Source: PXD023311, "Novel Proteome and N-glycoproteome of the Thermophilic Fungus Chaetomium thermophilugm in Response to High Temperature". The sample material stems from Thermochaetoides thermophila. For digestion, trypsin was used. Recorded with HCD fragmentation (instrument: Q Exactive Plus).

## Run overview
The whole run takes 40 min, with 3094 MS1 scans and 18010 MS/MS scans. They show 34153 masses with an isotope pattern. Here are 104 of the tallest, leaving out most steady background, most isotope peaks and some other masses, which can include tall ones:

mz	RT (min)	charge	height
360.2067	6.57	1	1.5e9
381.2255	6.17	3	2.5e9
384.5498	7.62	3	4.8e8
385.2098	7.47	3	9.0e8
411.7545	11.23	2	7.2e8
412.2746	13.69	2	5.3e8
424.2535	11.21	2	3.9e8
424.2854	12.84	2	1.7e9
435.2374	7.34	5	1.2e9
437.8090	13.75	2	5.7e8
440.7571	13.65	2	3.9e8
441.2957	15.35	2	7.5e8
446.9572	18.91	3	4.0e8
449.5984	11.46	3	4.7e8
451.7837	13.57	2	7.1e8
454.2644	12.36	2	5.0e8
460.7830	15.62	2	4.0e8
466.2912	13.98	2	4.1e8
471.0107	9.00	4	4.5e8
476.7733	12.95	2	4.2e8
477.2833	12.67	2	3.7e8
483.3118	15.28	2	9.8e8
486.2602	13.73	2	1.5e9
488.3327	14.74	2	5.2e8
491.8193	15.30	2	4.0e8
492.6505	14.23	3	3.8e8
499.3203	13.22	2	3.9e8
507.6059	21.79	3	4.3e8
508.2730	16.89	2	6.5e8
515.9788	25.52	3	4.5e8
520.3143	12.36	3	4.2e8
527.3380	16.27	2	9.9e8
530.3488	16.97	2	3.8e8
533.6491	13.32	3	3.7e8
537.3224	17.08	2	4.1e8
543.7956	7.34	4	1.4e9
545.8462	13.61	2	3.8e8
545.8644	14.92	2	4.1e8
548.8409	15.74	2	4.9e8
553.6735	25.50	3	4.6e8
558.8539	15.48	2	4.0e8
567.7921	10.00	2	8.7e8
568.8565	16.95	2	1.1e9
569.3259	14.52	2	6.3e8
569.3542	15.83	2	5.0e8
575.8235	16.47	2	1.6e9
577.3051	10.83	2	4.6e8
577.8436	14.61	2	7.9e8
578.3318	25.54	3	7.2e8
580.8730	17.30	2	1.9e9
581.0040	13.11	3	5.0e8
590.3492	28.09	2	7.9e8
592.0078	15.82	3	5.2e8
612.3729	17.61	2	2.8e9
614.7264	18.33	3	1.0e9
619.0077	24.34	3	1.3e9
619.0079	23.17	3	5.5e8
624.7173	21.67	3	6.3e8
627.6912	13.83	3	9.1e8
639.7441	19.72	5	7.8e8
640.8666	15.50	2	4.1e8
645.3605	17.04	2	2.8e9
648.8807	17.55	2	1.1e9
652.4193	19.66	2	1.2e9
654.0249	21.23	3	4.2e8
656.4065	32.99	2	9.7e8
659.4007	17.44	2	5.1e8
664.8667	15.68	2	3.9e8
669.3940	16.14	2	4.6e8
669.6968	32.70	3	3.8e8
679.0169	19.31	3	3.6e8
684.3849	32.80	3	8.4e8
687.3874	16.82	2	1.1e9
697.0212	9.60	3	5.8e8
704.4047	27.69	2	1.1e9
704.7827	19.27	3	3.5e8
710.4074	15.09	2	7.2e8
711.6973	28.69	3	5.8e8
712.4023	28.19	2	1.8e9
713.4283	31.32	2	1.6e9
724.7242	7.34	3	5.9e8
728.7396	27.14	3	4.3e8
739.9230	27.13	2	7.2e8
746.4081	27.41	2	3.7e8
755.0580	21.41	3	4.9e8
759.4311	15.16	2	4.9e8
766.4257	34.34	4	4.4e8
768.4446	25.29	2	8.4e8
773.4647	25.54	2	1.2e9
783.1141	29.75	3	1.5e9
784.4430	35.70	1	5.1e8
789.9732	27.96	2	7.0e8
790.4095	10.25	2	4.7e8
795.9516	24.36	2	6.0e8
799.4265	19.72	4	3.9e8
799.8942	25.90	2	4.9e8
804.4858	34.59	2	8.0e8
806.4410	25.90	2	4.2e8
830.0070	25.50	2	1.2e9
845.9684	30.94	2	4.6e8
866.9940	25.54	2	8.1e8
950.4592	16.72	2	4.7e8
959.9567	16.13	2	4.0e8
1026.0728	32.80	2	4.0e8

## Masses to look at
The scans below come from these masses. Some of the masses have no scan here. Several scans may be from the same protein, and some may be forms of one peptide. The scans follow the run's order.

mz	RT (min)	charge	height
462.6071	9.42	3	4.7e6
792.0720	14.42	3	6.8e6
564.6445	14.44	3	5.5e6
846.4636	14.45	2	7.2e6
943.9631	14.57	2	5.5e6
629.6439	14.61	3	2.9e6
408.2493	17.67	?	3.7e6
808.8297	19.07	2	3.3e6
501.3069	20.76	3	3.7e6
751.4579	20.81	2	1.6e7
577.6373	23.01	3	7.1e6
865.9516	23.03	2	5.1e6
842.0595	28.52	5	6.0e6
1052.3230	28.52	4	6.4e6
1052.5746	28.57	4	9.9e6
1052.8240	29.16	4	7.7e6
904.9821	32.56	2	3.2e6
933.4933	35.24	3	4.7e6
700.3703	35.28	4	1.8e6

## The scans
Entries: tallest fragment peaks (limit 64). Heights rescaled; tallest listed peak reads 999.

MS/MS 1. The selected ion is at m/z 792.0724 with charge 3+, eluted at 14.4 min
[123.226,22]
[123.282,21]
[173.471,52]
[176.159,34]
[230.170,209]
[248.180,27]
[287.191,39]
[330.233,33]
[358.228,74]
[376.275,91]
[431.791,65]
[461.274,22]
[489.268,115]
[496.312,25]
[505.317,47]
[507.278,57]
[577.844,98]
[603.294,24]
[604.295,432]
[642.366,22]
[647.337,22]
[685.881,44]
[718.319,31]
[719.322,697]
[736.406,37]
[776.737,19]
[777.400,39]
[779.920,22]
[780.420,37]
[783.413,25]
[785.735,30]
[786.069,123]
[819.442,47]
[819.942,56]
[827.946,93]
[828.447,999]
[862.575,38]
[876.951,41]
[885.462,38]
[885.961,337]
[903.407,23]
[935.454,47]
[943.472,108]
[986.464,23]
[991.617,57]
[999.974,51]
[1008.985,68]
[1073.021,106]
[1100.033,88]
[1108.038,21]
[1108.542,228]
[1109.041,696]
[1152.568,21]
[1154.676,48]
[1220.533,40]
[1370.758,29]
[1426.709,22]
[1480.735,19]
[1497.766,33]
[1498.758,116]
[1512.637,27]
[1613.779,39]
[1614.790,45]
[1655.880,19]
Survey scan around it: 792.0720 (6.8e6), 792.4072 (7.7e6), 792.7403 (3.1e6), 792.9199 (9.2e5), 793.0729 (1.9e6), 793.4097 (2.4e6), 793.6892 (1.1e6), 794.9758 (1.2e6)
Peptide: [+229.1629]-GAMN[+0.9840]DPSTSEYEK[+229.1629]EK[+229.1629], 99%
Peak labels: 376.275 -> y1, 505.317 -> y2, 862.575 -> y3, 431.791 -> y3²⁺, 991.617 -> y4, 496.312 -> y4²⁺, 1154.676 -> y5, 577.844 -> y5²⁺, 642.366 -> y6²⁺, 1370.758 -> y7, 685.881 -> y7²⁺, 736.406 -> y8²⁺, 779.920 -> y9²⁺, 1655.880 -> y10, 828.447 -> y10²⁺, 885.961 -> y11²⁺, 943.472 -> y12²⁺, 1008.985 -> y13²⁺, 287.191 -> b1, 358.228 -> b2, 489.268 -> b3, 604.295 -> b4, 719.322 -> b5, 903.407 -> b7, 1220.533 -> b10, 1512.637 -> b12, 935.454 -> b13²⁺, 999.974 -> b14²⁺, 819.442 -> y10-H2O²⁺, 876.951 -> y11-H2O²⁺, 330.233 -> a2, 461.274 -> a3, 786.069 -> p-H2O³⁺, 230.170 -> tag ion, 780.420 -> y9²⁺ 13C, 819.942 -> y10-H2O²⁺ 13C

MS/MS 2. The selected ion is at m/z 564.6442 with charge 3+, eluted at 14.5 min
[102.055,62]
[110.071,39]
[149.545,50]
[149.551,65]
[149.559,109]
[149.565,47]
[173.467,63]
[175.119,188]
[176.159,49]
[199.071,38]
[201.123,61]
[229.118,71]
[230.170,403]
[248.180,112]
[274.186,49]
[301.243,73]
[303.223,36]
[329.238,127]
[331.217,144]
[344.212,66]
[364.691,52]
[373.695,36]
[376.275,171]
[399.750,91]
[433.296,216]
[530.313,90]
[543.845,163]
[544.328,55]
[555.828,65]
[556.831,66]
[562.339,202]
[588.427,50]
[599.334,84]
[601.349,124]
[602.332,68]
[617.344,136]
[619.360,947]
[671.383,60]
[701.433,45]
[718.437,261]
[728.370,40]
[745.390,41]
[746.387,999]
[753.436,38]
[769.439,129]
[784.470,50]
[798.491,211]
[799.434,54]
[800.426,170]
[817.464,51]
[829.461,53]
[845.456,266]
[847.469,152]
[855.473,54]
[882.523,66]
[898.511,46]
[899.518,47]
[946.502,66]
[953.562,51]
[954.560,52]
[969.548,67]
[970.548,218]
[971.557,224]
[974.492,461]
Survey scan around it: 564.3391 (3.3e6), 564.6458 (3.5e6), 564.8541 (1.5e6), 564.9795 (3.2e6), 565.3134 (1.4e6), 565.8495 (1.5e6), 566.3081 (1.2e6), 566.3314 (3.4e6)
Peptide: [+229.1629]-VGGSSEVEVGE[+57.0215]K[+229.1629], 90%
Peak labels: 376.275 -> y1, 562.339 -> y2, 619.360 -> y3, 847.469 -> y5, 329.238 -> b1, 530.313 -> b4, 617.344 -> b5, 746.387 -> b6, 845.456 -> b7, 974.492 -> b8, 544.328 -> y2-H2O, 601.349 -> y3-H2O, 602.332 -> y3-NH3, 829.461 -> y5-H2O, 599.334 -> b5-H2O, 728.370 -> b6-H2O, 301.243 -> a1, 817.464 -> a7, 946.502 -> a8, 201.123 -> int EV-CO, 229.118 -> int EV, 102.055 -> imm E, 230.170 -> tag ion

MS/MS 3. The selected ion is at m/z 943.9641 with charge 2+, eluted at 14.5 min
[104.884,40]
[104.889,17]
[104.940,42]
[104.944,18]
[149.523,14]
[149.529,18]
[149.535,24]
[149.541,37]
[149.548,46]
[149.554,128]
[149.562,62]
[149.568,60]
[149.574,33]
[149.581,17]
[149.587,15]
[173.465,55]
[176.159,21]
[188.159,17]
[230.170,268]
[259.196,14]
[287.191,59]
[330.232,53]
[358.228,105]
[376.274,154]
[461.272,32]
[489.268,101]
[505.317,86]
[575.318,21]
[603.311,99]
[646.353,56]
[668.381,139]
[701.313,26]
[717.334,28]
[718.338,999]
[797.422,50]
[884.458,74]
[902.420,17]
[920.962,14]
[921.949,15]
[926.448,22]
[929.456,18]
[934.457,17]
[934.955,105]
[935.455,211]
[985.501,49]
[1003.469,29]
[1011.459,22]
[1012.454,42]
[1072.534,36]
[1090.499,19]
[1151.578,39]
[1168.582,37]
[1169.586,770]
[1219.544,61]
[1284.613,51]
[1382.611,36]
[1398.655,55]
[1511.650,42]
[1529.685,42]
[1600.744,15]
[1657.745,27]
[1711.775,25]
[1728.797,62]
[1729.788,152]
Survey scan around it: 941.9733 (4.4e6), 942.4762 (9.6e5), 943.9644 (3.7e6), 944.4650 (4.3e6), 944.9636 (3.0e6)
Against scan 1, the neutral mass is about 487.28 Da lighter. The peaks in common include that scan's b1, b2, b3, y1 and y2.
Peptide: [+229.1629]-GAMNDPSTSEYEK[+229.1629], 99%
Peak labels: 376.274 -> y1, 505.317 -> y2, 668.381 -> y3, 797.422 -> y4, 884.458 -> y5, 985.501 -> y6, 1072.534 -> y7, 1169.586 -> y8, 1284.613 -> y9, 1398.655 -> y10, 1529.685 -> y11, 1600.744 -> y12, 287.191 -> b1, 358.228 -> b2, 489.268 -> b3, 603.311 -> b4, 718.338 -> b5, 902.420 -> b7, 1003.469 -> b8, 1090.499 -> b9, 1219.544 -> b10, 1382.611 -> b11, 1511.650 -> b12, 1151.578 -> y8-H2O, 701.313 -> b5-NH3, 259.196 -> a1, 330.232 -> a2, 461.272 -> a3, 575.318 -> a4, 934.955 -> p-H2O²⁺, 935.455 -> p-NH3²⁺, 230.170 -> tag ion

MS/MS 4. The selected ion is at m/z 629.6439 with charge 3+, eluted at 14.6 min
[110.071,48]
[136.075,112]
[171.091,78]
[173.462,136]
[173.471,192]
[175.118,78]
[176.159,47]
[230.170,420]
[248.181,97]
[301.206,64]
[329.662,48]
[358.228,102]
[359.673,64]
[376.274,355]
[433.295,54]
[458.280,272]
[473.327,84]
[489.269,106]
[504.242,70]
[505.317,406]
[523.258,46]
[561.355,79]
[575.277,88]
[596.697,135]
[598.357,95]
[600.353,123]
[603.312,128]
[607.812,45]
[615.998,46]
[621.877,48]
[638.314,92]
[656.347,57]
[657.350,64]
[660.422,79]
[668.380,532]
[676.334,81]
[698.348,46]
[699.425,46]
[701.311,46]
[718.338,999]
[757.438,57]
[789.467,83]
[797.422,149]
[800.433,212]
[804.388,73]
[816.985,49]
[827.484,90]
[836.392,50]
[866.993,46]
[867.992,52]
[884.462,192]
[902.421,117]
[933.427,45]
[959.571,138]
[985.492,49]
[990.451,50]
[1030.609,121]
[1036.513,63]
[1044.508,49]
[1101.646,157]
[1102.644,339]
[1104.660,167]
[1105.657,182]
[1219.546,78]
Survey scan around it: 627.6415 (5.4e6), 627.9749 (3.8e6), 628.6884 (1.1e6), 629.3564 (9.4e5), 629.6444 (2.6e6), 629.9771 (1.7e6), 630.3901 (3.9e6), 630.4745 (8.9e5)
The same neutral mass as scan 3, in a different charge state and at about the same time. Shared peaks include scan 3's b7, b10, y1, y2, y3, y4, y5 and y6.
Peptide: [+229.1629]-GAMNDPSTSEYEK[+229.1629], 99%
Peak labels: 376.274 -> y1, 505.317 -> y2, 668.380 -> y3, 797.422 -> y4, 884.462 -> y5, 985.492 -> y6, 358.228 -> b2, 489.269 -> b3, 603.312 -> b4, 718.338 -> b5, 902.421 -> b7, 1219.546 -> b10, 701.311 -> b5-NH3, 136.075 -> imm Y, 230.170 -> tag ion

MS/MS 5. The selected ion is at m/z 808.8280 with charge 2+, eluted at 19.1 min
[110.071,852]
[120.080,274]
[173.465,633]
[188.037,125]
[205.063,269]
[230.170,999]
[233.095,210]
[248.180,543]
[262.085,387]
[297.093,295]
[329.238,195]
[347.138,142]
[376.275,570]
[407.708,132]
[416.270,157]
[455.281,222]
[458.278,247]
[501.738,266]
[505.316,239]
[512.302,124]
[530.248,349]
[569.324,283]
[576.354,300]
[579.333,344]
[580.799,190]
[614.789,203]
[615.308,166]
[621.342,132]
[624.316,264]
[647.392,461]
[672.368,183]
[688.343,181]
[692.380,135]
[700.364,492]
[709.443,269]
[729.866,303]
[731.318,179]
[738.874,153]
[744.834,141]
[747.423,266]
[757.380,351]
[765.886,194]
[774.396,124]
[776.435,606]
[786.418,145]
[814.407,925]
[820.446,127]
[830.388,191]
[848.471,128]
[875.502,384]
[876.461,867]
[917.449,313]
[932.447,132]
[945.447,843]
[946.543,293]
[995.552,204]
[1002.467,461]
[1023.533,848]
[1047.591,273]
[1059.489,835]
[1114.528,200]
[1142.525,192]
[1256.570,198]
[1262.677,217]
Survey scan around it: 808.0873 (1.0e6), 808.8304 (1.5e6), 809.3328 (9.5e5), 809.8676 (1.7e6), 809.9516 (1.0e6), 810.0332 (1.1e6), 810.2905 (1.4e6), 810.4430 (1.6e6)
Peptide: [+229.1629]-GPAGGMGGMGGM[+15.9949]GGM[+15.9949]M, 90% or [+229.1629]-GPAGGMGGMGGM[+15.9949]GGMM[+15.9949], 5%
Peak labels (first sequence): 297.093 -> y2, 455.281 -> b3, 512.302 -> b4, 569.324 -> b5, 700.364 -> b6, 757.380 -> b7, 814.407 -> b8, 945.447 -> b9, 1002.467 -> b10, 1059.489 -> b11, 233.095 -> y2-CH4SO, 347.138 -> y4-CH4SO, 1142.525 -> b12-CH4SO, 1256.570 -> b14-CH4SO, 672.368 -> a6, 917.449 -> a9, 262.085 -> int GGM[+15.9949], 230.170 -> tag ion

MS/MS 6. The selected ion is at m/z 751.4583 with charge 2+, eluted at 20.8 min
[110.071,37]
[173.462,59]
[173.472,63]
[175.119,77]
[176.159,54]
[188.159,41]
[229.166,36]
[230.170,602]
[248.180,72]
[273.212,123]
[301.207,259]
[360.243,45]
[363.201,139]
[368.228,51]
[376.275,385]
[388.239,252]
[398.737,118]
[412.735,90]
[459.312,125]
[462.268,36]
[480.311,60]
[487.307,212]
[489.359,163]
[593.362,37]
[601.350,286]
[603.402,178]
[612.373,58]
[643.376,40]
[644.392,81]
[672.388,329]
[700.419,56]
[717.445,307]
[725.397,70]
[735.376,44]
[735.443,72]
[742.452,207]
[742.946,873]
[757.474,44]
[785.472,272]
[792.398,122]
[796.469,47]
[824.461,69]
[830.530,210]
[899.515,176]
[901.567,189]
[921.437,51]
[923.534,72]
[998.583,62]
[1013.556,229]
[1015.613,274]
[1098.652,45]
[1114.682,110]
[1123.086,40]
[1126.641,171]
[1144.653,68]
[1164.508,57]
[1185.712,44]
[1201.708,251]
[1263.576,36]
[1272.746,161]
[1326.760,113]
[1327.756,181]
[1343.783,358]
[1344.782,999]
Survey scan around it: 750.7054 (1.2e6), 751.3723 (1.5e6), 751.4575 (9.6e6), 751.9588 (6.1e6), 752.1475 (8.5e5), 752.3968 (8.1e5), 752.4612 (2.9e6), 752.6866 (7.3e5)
Peptide: [+229.1629]-ASVNALNNLK[+229.1629], 99%
Peak labels: 376.275 -> y1, 489.359 -> y2, 603.402 -> y3, 717.445 -> y4, 830.530 -> y5, 901.567 -> y6, 1015.613 -> y7, 1114.682 -> y8, 1201.708 -> y9, 301.207 -> b1, 388.239 -> b2, 487.307 -> b3, 601.350 -> b4, 672.388 -> b5, 785.472 -> b6, 899.515 -> b7, 1013.556 -> b8, 1126.641 -> b9, 700.419 -> y4-NH3, 998.583 -> y7-NH3, 273.212 -> a1, 360.243 -> a2, 459.312 -> a3, 644.392 -> a5, 757.474 -> a6, 1098.652 -> a9, 742.452 -> p-H2O²⁺, 742.946 -> p-NH3²⁺, 230.170 -> tag ion

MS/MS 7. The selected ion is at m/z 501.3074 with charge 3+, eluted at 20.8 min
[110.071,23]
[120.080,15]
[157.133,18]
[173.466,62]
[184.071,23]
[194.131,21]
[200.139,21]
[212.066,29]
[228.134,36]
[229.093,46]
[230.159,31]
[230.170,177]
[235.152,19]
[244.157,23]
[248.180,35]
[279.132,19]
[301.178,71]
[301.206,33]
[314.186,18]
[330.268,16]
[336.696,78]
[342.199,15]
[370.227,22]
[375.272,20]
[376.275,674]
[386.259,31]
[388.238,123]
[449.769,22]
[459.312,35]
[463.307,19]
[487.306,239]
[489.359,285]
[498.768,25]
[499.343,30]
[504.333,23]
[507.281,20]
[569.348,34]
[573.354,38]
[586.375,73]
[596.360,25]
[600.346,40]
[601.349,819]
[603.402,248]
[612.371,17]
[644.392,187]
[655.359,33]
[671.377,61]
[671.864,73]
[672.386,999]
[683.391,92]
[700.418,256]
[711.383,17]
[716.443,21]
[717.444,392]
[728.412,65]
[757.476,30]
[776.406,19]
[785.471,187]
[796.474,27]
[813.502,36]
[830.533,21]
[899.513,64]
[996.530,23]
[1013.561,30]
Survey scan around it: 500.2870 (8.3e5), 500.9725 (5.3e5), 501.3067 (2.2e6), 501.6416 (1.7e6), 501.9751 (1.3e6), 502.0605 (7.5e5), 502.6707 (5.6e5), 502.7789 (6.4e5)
Same neutral mass as scan 6, in a different charge state and at about the same time. The peaks in common include that scan's b6, b7, b8, y1, y2, y3, y4 and y5.
Peptide: [+229.1629]-ASVNALNNLK[+229.1629], 99%
Peak labels: 376.275 -> y1, 489.359 -> y2, 603.402 -> y3, 717.444 -> y4, 830.533 -> y5, 301.206 -> b1, 388.238 -> b2, 487.306 -> b3, 601.349 -> b4, 672.386 -> b5, 785.471 -> b6, 899.513 -> b7, 1013.561 -> b8, 586.375 -> y3-NH3, 700.418 -> y4-NH3, 813.502 -> y5-NH3, 370.227 -> b2-H2O, 655.359 -> b5-NH3, 996.530 -> b8-NH3, 459.312 -> a3, 573.354 -> a4, 644.392 -> a5, 757.476 -> a6, 200.139 -> int LN-CO, 228.134 -> int LN, 229.093 -> int NN, 230.170 -> tag ion

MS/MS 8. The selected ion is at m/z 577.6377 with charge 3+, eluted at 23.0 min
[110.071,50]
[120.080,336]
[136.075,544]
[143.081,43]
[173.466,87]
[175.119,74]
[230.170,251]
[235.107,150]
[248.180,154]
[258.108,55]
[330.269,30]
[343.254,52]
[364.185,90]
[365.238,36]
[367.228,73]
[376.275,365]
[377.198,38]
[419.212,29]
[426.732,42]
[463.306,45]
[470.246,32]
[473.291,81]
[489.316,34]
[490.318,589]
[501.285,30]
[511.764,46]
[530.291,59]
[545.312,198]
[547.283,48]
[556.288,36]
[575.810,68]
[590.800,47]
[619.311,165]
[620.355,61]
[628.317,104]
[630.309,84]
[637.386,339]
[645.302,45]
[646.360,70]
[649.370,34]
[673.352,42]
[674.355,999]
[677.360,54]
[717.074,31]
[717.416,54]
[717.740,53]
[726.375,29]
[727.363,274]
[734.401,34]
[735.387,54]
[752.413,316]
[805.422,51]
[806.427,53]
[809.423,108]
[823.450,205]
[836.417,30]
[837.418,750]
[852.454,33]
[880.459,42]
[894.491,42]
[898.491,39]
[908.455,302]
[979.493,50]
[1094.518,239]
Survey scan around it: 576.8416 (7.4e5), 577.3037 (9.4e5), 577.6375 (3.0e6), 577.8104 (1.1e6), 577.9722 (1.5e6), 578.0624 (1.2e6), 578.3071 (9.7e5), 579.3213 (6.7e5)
Peptide: [+229.1629]-ISDEYAADFNK[+229.1629], 99%
Peak labels: 376.275 -> y1, 490.318 -> y2, 637.386 -> y3, 752.413 -> y4, 823.450 -> y5, 894.491 -> y6, 343.254 -> b1, 545.312 -> b3, 674.355 -> b4, 837.418 -> b5, 908.455 -> b6, 979.493 -> b7, 1094.518 -> b8, 473.291 -> y2-NH3, 620.355 -> y3-NH3, 734.401 -> y4-H2O, 735.387 -> y4-NH3, 806.427 -> y5-NH3, 646.360 -> a4, 809.423 -> a5, 880.459 -> a6, 143.081 -> int AA, 235.107 -> int YA, 258.108 -> int AAD, 120.080 -> imm F, 136.075 -> imm Y, 230.170 -> tag ion

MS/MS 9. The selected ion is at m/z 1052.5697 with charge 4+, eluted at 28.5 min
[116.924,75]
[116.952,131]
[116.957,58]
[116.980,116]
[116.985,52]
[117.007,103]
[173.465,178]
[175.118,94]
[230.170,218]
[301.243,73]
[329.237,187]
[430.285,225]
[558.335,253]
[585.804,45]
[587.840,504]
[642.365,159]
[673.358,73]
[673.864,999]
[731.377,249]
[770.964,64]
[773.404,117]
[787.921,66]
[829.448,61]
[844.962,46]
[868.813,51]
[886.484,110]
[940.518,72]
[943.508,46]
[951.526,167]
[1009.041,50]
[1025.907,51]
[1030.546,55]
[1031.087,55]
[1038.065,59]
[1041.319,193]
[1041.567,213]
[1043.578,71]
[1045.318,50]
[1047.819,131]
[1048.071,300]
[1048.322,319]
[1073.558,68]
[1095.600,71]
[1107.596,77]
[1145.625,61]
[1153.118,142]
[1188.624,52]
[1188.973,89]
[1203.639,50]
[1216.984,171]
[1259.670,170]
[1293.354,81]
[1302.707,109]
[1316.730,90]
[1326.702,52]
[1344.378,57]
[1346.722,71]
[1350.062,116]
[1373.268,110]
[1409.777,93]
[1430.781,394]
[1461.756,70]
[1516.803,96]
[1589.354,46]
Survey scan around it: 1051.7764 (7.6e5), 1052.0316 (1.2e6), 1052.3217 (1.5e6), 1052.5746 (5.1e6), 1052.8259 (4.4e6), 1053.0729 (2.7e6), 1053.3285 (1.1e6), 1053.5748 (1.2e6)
Peptide: [+229.1629]-VTPDMLGSTGSITITK[+229.1629]EDTIILN[+0.9840]GDGSK[+229.1629]DAIAQR selected as M+1, 90%
Peak labels: 175.118 -> y1, 558.335 -> y5, 673.358 -> y6, 587.840 -> y9²⁺, 1346.722 -> y11, 673.864 -> y11²⁺, 1461.756 -> y12, 731.377 -> y12²⁺, 787.921 -> y13²⁺, 951.526 -> y16²⁺, 1009.041 -> y17²⁺, 1073.558 -> y18²⁺, 1302.707 -> y20²⁺, 868.813 -> y20³⁺, 1409.777 -> y22²⁺, 1025.907 -> y25³⁺, 1107.596 -> y28³⁺, 1188.973 -> y30³⁺, 1259.670 -> y32³⁺, 1293.354 -> y33³⁺, 329.237 -> b1, 430.285 -> b2, 642.365 -> b4, 773.404 -> b5, 886.484 -> b6, 943.508 -> b7, 1030.546 -> b8, 1188.624 -> b10, 1031.087 -> b16²⁺, 1095.600 -> b17²⁺, 1153.118 -> b18²⁺, 1203.639 -> b19²⁺, 1316.730 -> b21²⁺, 1373.268 -> b22²⁺, 1430.781 -> b23²⁺, 1516.803 -> b25²⁺, 1216.984 -> b29³⁺, 301.243 -> a1, 1047.819 -> p-H2O⁴⁺, 1048.071 -> p-NH3⁴⁺, 230.170 -> tag ion, 1048.322 -> p-NH3⁴⁺ 13C

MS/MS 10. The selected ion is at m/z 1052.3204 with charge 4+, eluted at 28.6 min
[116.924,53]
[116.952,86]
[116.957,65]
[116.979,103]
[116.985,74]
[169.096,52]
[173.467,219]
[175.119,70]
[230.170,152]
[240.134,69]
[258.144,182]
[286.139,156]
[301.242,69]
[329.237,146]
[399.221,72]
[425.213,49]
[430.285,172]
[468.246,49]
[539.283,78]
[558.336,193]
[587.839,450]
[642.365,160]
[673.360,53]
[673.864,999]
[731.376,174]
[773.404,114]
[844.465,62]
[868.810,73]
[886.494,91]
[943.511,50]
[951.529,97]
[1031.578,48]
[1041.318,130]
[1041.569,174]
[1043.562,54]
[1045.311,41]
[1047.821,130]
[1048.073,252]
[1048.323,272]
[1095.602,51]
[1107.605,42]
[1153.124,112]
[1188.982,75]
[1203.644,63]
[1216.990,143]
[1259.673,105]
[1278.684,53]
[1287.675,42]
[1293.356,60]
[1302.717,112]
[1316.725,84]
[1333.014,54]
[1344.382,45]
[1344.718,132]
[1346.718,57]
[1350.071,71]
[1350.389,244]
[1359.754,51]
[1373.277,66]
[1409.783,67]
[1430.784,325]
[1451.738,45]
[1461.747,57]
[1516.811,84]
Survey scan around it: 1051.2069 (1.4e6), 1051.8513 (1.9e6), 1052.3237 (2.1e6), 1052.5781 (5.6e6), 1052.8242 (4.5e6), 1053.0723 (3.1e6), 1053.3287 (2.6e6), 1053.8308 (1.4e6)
Peptide: [+229.1629]-VTPDMLGSTGSITITK[+229.1629]EDTIILN[+0.9840]GDGSK[+229.1629]DAIAQR, 99%
Peak labels: 175.119 -> y1, 558.336 -> y5, 673.360 -> y6, 587.839 -> y9²⁺, 1346.718 -> y11, 673.864 -> y11²⁺, 1461.747 -> y12, 731.376 -> y12²⁺, 844.465 -> y14²⁺, 951.529 -> y16²⁺, 1302.717 -> y20²⁺, 868.810 -> y20³⁺, 1409.783 -> y22²⁺, 1107.605 -> y28³⁺, 1188.982 -> y30³⁺, 1259.673 -> y32³⁺, 1293.356 -> y33³⁺, 329.237 -> b1, 430.285 -> b2, 642.365 -> b4, 773.404 -> b5, 886.494 -> b6, 943.511 -> b7, 1095.602 -> b17²⁺, 1153.124 -> b18²⁺, 1203.644 -> b19²⁺, 1316.725 -> b21²⁺, 1373.277 -> b22²⁺, 1430.784 -> b23²⁺, 1516.811 -> b25²⁺, 1216.990 -> b29³⁺, 1344.718 -> b33³⁺, 301.242 -> a1, 1047.821 -> p-H2O⁴⁺, 1048.073 -> p-NH3⁴⁺, 240.134 -> int LGS-H2O, 258.144 -> int LGS, 286.139 -> int LN[+0.9840]G, 399.221 -> int ILN[+0.9840]G, 230.170 -> tag ion, 1048.323 -> p-NH3⁴⁺ 13C

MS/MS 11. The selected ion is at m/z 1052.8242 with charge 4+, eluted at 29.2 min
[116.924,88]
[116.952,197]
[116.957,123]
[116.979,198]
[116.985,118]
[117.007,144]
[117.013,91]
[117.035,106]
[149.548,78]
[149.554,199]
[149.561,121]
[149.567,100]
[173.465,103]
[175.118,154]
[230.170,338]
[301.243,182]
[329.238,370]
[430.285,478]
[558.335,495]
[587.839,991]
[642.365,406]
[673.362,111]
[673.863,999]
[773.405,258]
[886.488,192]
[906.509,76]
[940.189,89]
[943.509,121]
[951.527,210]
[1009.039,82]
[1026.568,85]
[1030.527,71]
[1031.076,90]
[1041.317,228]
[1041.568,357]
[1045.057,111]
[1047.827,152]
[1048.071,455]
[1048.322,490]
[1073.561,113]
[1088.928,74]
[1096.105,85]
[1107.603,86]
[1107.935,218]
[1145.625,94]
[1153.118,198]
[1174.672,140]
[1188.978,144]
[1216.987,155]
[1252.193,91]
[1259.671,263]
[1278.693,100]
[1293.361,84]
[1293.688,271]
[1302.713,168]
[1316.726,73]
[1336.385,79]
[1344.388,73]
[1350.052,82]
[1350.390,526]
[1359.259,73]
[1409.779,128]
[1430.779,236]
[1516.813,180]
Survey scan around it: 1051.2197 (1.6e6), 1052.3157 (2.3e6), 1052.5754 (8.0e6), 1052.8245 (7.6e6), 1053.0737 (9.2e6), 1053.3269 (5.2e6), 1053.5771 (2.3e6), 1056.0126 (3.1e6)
Peptide: [+229.1629]-VTPDMLGSTGSITITK[+229.1629]EDTIILN[+0.9840]GDGSK[+229.1629]DAIAQR selected as M+2, 90%
Peak labels: 175.118 -> y1, 558.335 -> y5, 673.362 -> y6, 1174.672 -> y9, 587.839 -> y9²⁺, 673.863 -> y11²⁺, 951.527 -> y16²⁺, 1009.039 -> y17²⁺, 1073.561 -> y18²⁺, 1252.193 -> y19²⁺, 1302.713 -> y20²⁺, 1359.259 -> y21²⁺, 906.509 -> y21³⁺, 1409.779 -> y22²⁺, 940.189 -> y22³⁺, 1107.603 -> y28³⁺, 1188.978 -> y30³⁺, 1259.671 -> y32³⁺, 1293.361 -> y33³⁺, 329.238 -> b1, 430.285 -> b2, 642.365 -> b4, 773.405 -> b5, 886.488 -> b6, 943.509 -> b7, 1031.076 -> b16²⁺, 1153.118 -> b18²⁺, 1316.726 -> b21²⁺, 1430.779 -> b23²⁺, 1516.813 -> b25²⁺, 1216.987 -> b29³⁺, 301.243 -> a1, 1047.827 -> p-H2O⁴⁺, 1048.071 -> p-NH3⁴⁺, 230.170 -> tag ion, 1048.322 -> p-NH3⁴⁺ 13C, 1107.935 -> y28³⁺ 13C, 1293.688 -> y33³⁺ 13C

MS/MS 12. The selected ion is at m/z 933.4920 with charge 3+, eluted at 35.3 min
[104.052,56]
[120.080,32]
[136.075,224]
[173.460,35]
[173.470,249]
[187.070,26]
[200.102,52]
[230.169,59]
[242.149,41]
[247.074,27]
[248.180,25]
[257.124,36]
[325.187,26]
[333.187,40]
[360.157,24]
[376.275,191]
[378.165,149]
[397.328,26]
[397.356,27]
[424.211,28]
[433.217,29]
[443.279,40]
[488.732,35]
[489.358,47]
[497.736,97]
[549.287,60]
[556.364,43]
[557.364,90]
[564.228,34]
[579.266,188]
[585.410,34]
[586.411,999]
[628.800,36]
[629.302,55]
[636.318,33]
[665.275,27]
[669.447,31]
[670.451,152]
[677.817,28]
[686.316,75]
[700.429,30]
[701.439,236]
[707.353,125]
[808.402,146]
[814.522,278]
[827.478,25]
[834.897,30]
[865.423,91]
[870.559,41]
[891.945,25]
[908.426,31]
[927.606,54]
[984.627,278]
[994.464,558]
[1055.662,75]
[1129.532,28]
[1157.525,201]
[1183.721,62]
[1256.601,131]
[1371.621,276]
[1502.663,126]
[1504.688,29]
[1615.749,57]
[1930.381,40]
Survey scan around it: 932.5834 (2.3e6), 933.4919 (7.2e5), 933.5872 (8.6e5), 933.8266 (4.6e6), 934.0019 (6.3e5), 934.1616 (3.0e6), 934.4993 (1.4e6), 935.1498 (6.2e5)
Peptide: [+229.1629]-GFN[+0.9840]SATGEYVDMIQAGILDPLK[+229.1629], 95%
Peak labels: 376.275 -> y1, 489.358 -> y2, 586.411 -> y3, 701.439 -> y4, 814.522 -> y5, 927.606 -> y6, 984.627 -> y7, 1055.662 -> y8, 1183.721 -> y9, 549.287 -> b3, 636.318 -> b4, 707.353 -> b5, 808.402 -> b6, 865.423 -> b7, 994.464 -> b8, 1157.525 -> b9, 1256.601 -> b10, 1371.621 -> b11, 1502.663 -> b12, 1615.749 -> b13, 1129.532 -> a9, 187.070 -> int GE, 200.102 -> int QA, 242.149 -> int IQ, 247.074 -> int DM, 257.124 -> int QAG, 360.157 -> int DMI, 378.165 -> int YVD, 104.052 -> imm M, 120.080 -> imm F, 136.075 -> imm Y, 230.169 -> tag ion

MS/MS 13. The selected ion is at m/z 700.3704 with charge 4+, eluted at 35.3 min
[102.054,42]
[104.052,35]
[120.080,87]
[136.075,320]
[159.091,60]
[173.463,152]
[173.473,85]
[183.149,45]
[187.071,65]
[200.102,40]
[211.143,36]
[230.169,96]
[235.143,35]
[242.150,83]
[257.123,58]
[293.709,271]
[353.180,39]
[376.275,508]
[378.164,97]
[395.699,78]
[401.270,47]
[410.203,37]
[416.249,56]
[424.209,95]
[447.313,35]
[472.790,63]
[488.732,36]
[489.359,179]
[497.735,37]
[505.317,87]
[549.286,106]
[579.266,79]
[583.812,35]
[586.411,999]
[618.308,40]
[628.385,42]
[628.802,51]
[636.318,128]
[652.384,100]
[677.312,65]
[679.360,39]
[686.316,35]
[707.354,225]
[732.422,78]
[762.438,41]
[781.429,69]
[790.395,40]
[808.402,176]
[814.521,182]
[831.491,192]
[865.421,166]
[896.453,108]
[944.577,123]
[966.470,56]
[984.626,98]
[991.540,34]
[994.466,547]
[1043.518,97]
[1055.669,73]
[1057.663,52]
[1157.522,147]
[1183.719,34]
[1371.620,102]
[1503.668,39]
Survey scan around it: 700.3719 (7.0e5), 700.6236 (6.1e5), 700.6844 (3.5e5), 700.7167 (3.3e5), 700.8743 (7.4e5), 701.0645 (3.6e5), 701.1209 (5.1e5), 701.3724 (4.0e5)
The same neutral mass as scan 12, in a different charge state and at about the same time. The peaks in common include scan 12's b11, y1, y2, y3, y5, y7, y8 and y9.
Peptide: [+229.1629]-GFN[+0.9840]SATGEYVDMIQAGILDPLK[+229.1629], 95%
Peak labels: 376.275 -> y1, 489.359 -> y2, 586.411 -> y3, 293.709 -> y3²⁺, 814.521 -> y5, 984.626 -> y7, 1055.669 -> y8, 1183.719 -> y9, 549.286 -> b3, 636.318 -> b4, 707.354 -> b5, 808.402 -> b6, 865.421 -> b7, 994.466 -> b8, 1157.522 -> b9, 1371.620 -> b11, 416.249 -> b2-H2O, 618.308 -> b4-H2O, 790.395 -> b6-H2O, 679.360 -> a5, 966.470 -> a8, 183.149 -> int PL-CO, 187.071 -> int GE, 200.102 -> int QA, 211.143 -> int PL, 242.150 -> int IQ, 257.123 -> int QAG, 378.164 -> int YVD, 102.054 -> imm E, 104.052 -> imm M, 120.080 -> imm F, 136.075 -> imm Y, 230.169 -> tag ion

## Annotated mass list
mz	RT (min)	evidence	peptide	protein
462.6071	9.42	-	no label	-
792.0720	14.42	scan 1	[+229.1629]-GAMN[+0.9840]DPSTSEYEK[+229.1629]EK[+229.1629]	Mitochondrial heat shock protein 60-like protein (G0RYB3)
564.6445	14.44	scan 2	[+229.1629]-VGGSSEVEVGE[+57.0215]K[+229.1629]	Mitochondrial heat shock protein 60-like protein (G0RYB3)
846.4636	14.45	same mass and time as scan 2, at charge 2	[+229.1629]-VGGSSEVEVGE[+57.0215]K[+229.1629]	Mitochondrial heat shock protein 60-like protein (G0RYB3)
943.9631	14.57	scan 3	[+229.1629]-GAMNDPSTSEYEK[+229.1629]	Mitochondrial heat shock protein 60-like protein (G0RYB3)
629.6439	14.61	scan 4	[+229.1629]-GAMNDPSTSEYEK[+229.1629]	Mitochondrial heat shock protein 60-like protein (G0RYB3)
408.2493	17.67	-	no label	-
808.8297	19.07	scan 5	[+229.1629]-GPAGGMGGMGGM[+15.9949]GGM[+15.9949]M (site uncertain)	Mitochondrial heat shock protein 60-like protein (G0RYB3)
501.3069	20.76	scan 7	[+229.1629]-ASVNALNNLK[+229.1629]	Mitochondrial heat shock protein 60-like protein (G0RYB3)
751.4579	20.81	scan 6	[+229.1629]-ASVNALNNLK[+229.1629]	Mitochondrial heat shock protein 60-like protein (G0RYB3)
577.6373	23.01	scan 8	[+229.1629]-ISDEYAADFNK[+229.1629]	Mitochondrial heat shock protein 60-like protein (G0RYB3)
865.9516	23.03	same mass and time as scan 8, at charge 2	[+229.1629]-ISDEYAADFNK[+229.1629]	Mitochondrial heat shock protein 60-like protein (G0RYB3)
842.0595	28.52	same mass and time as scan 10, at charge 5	[+229.1629]-VTPDMLGSTGSITITK[+229.1629]EDTIILN[+0.9840]GDGSK[+229.1629]DAIAQR	Mitochondrial heat shock protein 60-like protein (G0RYB3)
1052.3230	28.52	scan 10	[+229.1629]-VTPDMLGSTGSITITK[+229.1629]EDTIILN[+0.9840]GDGSK[+229.1629]DAIAQR	Mitochondrial heat shock protein 60-like protein (G0RYB3)
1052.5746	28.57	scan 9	[+229.1629]-VTPDMLGSTGSITITK[+229.1629]EDTIILN[+0.9840]GDGSK[+229.1629]DAIAQR selected as M+1	Mitochondrial heat shock protein 60-like protein (G0RYB3)
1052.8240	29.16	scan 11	[+229.1629]-VTPDMLGSTGSITITK[+229.1629]EDTIILN[+0.9840]GDGSK[+229.1629]DAIAQR selected as M+2	Mitochondrial heat shock protein 60-like protein (G0RYB3)
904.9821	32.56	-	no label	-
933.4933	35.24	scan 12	[+229.1629]-GFN[+0.9840]SATGEYVDMIQAGILDPLK[+229.1629]	Mitochondrial heat shock protein 60-like protein (G0RYB3)
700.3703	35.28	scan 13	[+229.1629]-GFN[+0.9840]SATGEYVDMIQAGILDPLK[+229.1629]	Mitochondrial heat shock protein 60-like protein (G0RYB3)

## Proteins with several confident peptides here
- Scans 1, 2, 3, 4, 5, 6, 7, 8, 9, 10, 11, 12 and 13: 8 peptides of Mitochondrial heat shock protein 60-like protein (CTHT_0006080, G0RYB3, Chaetomium thermophilum). These scans cover residues 338-371, 377-391, 408-419, 449-458, 497-529 and 560-575 of its 575 residues.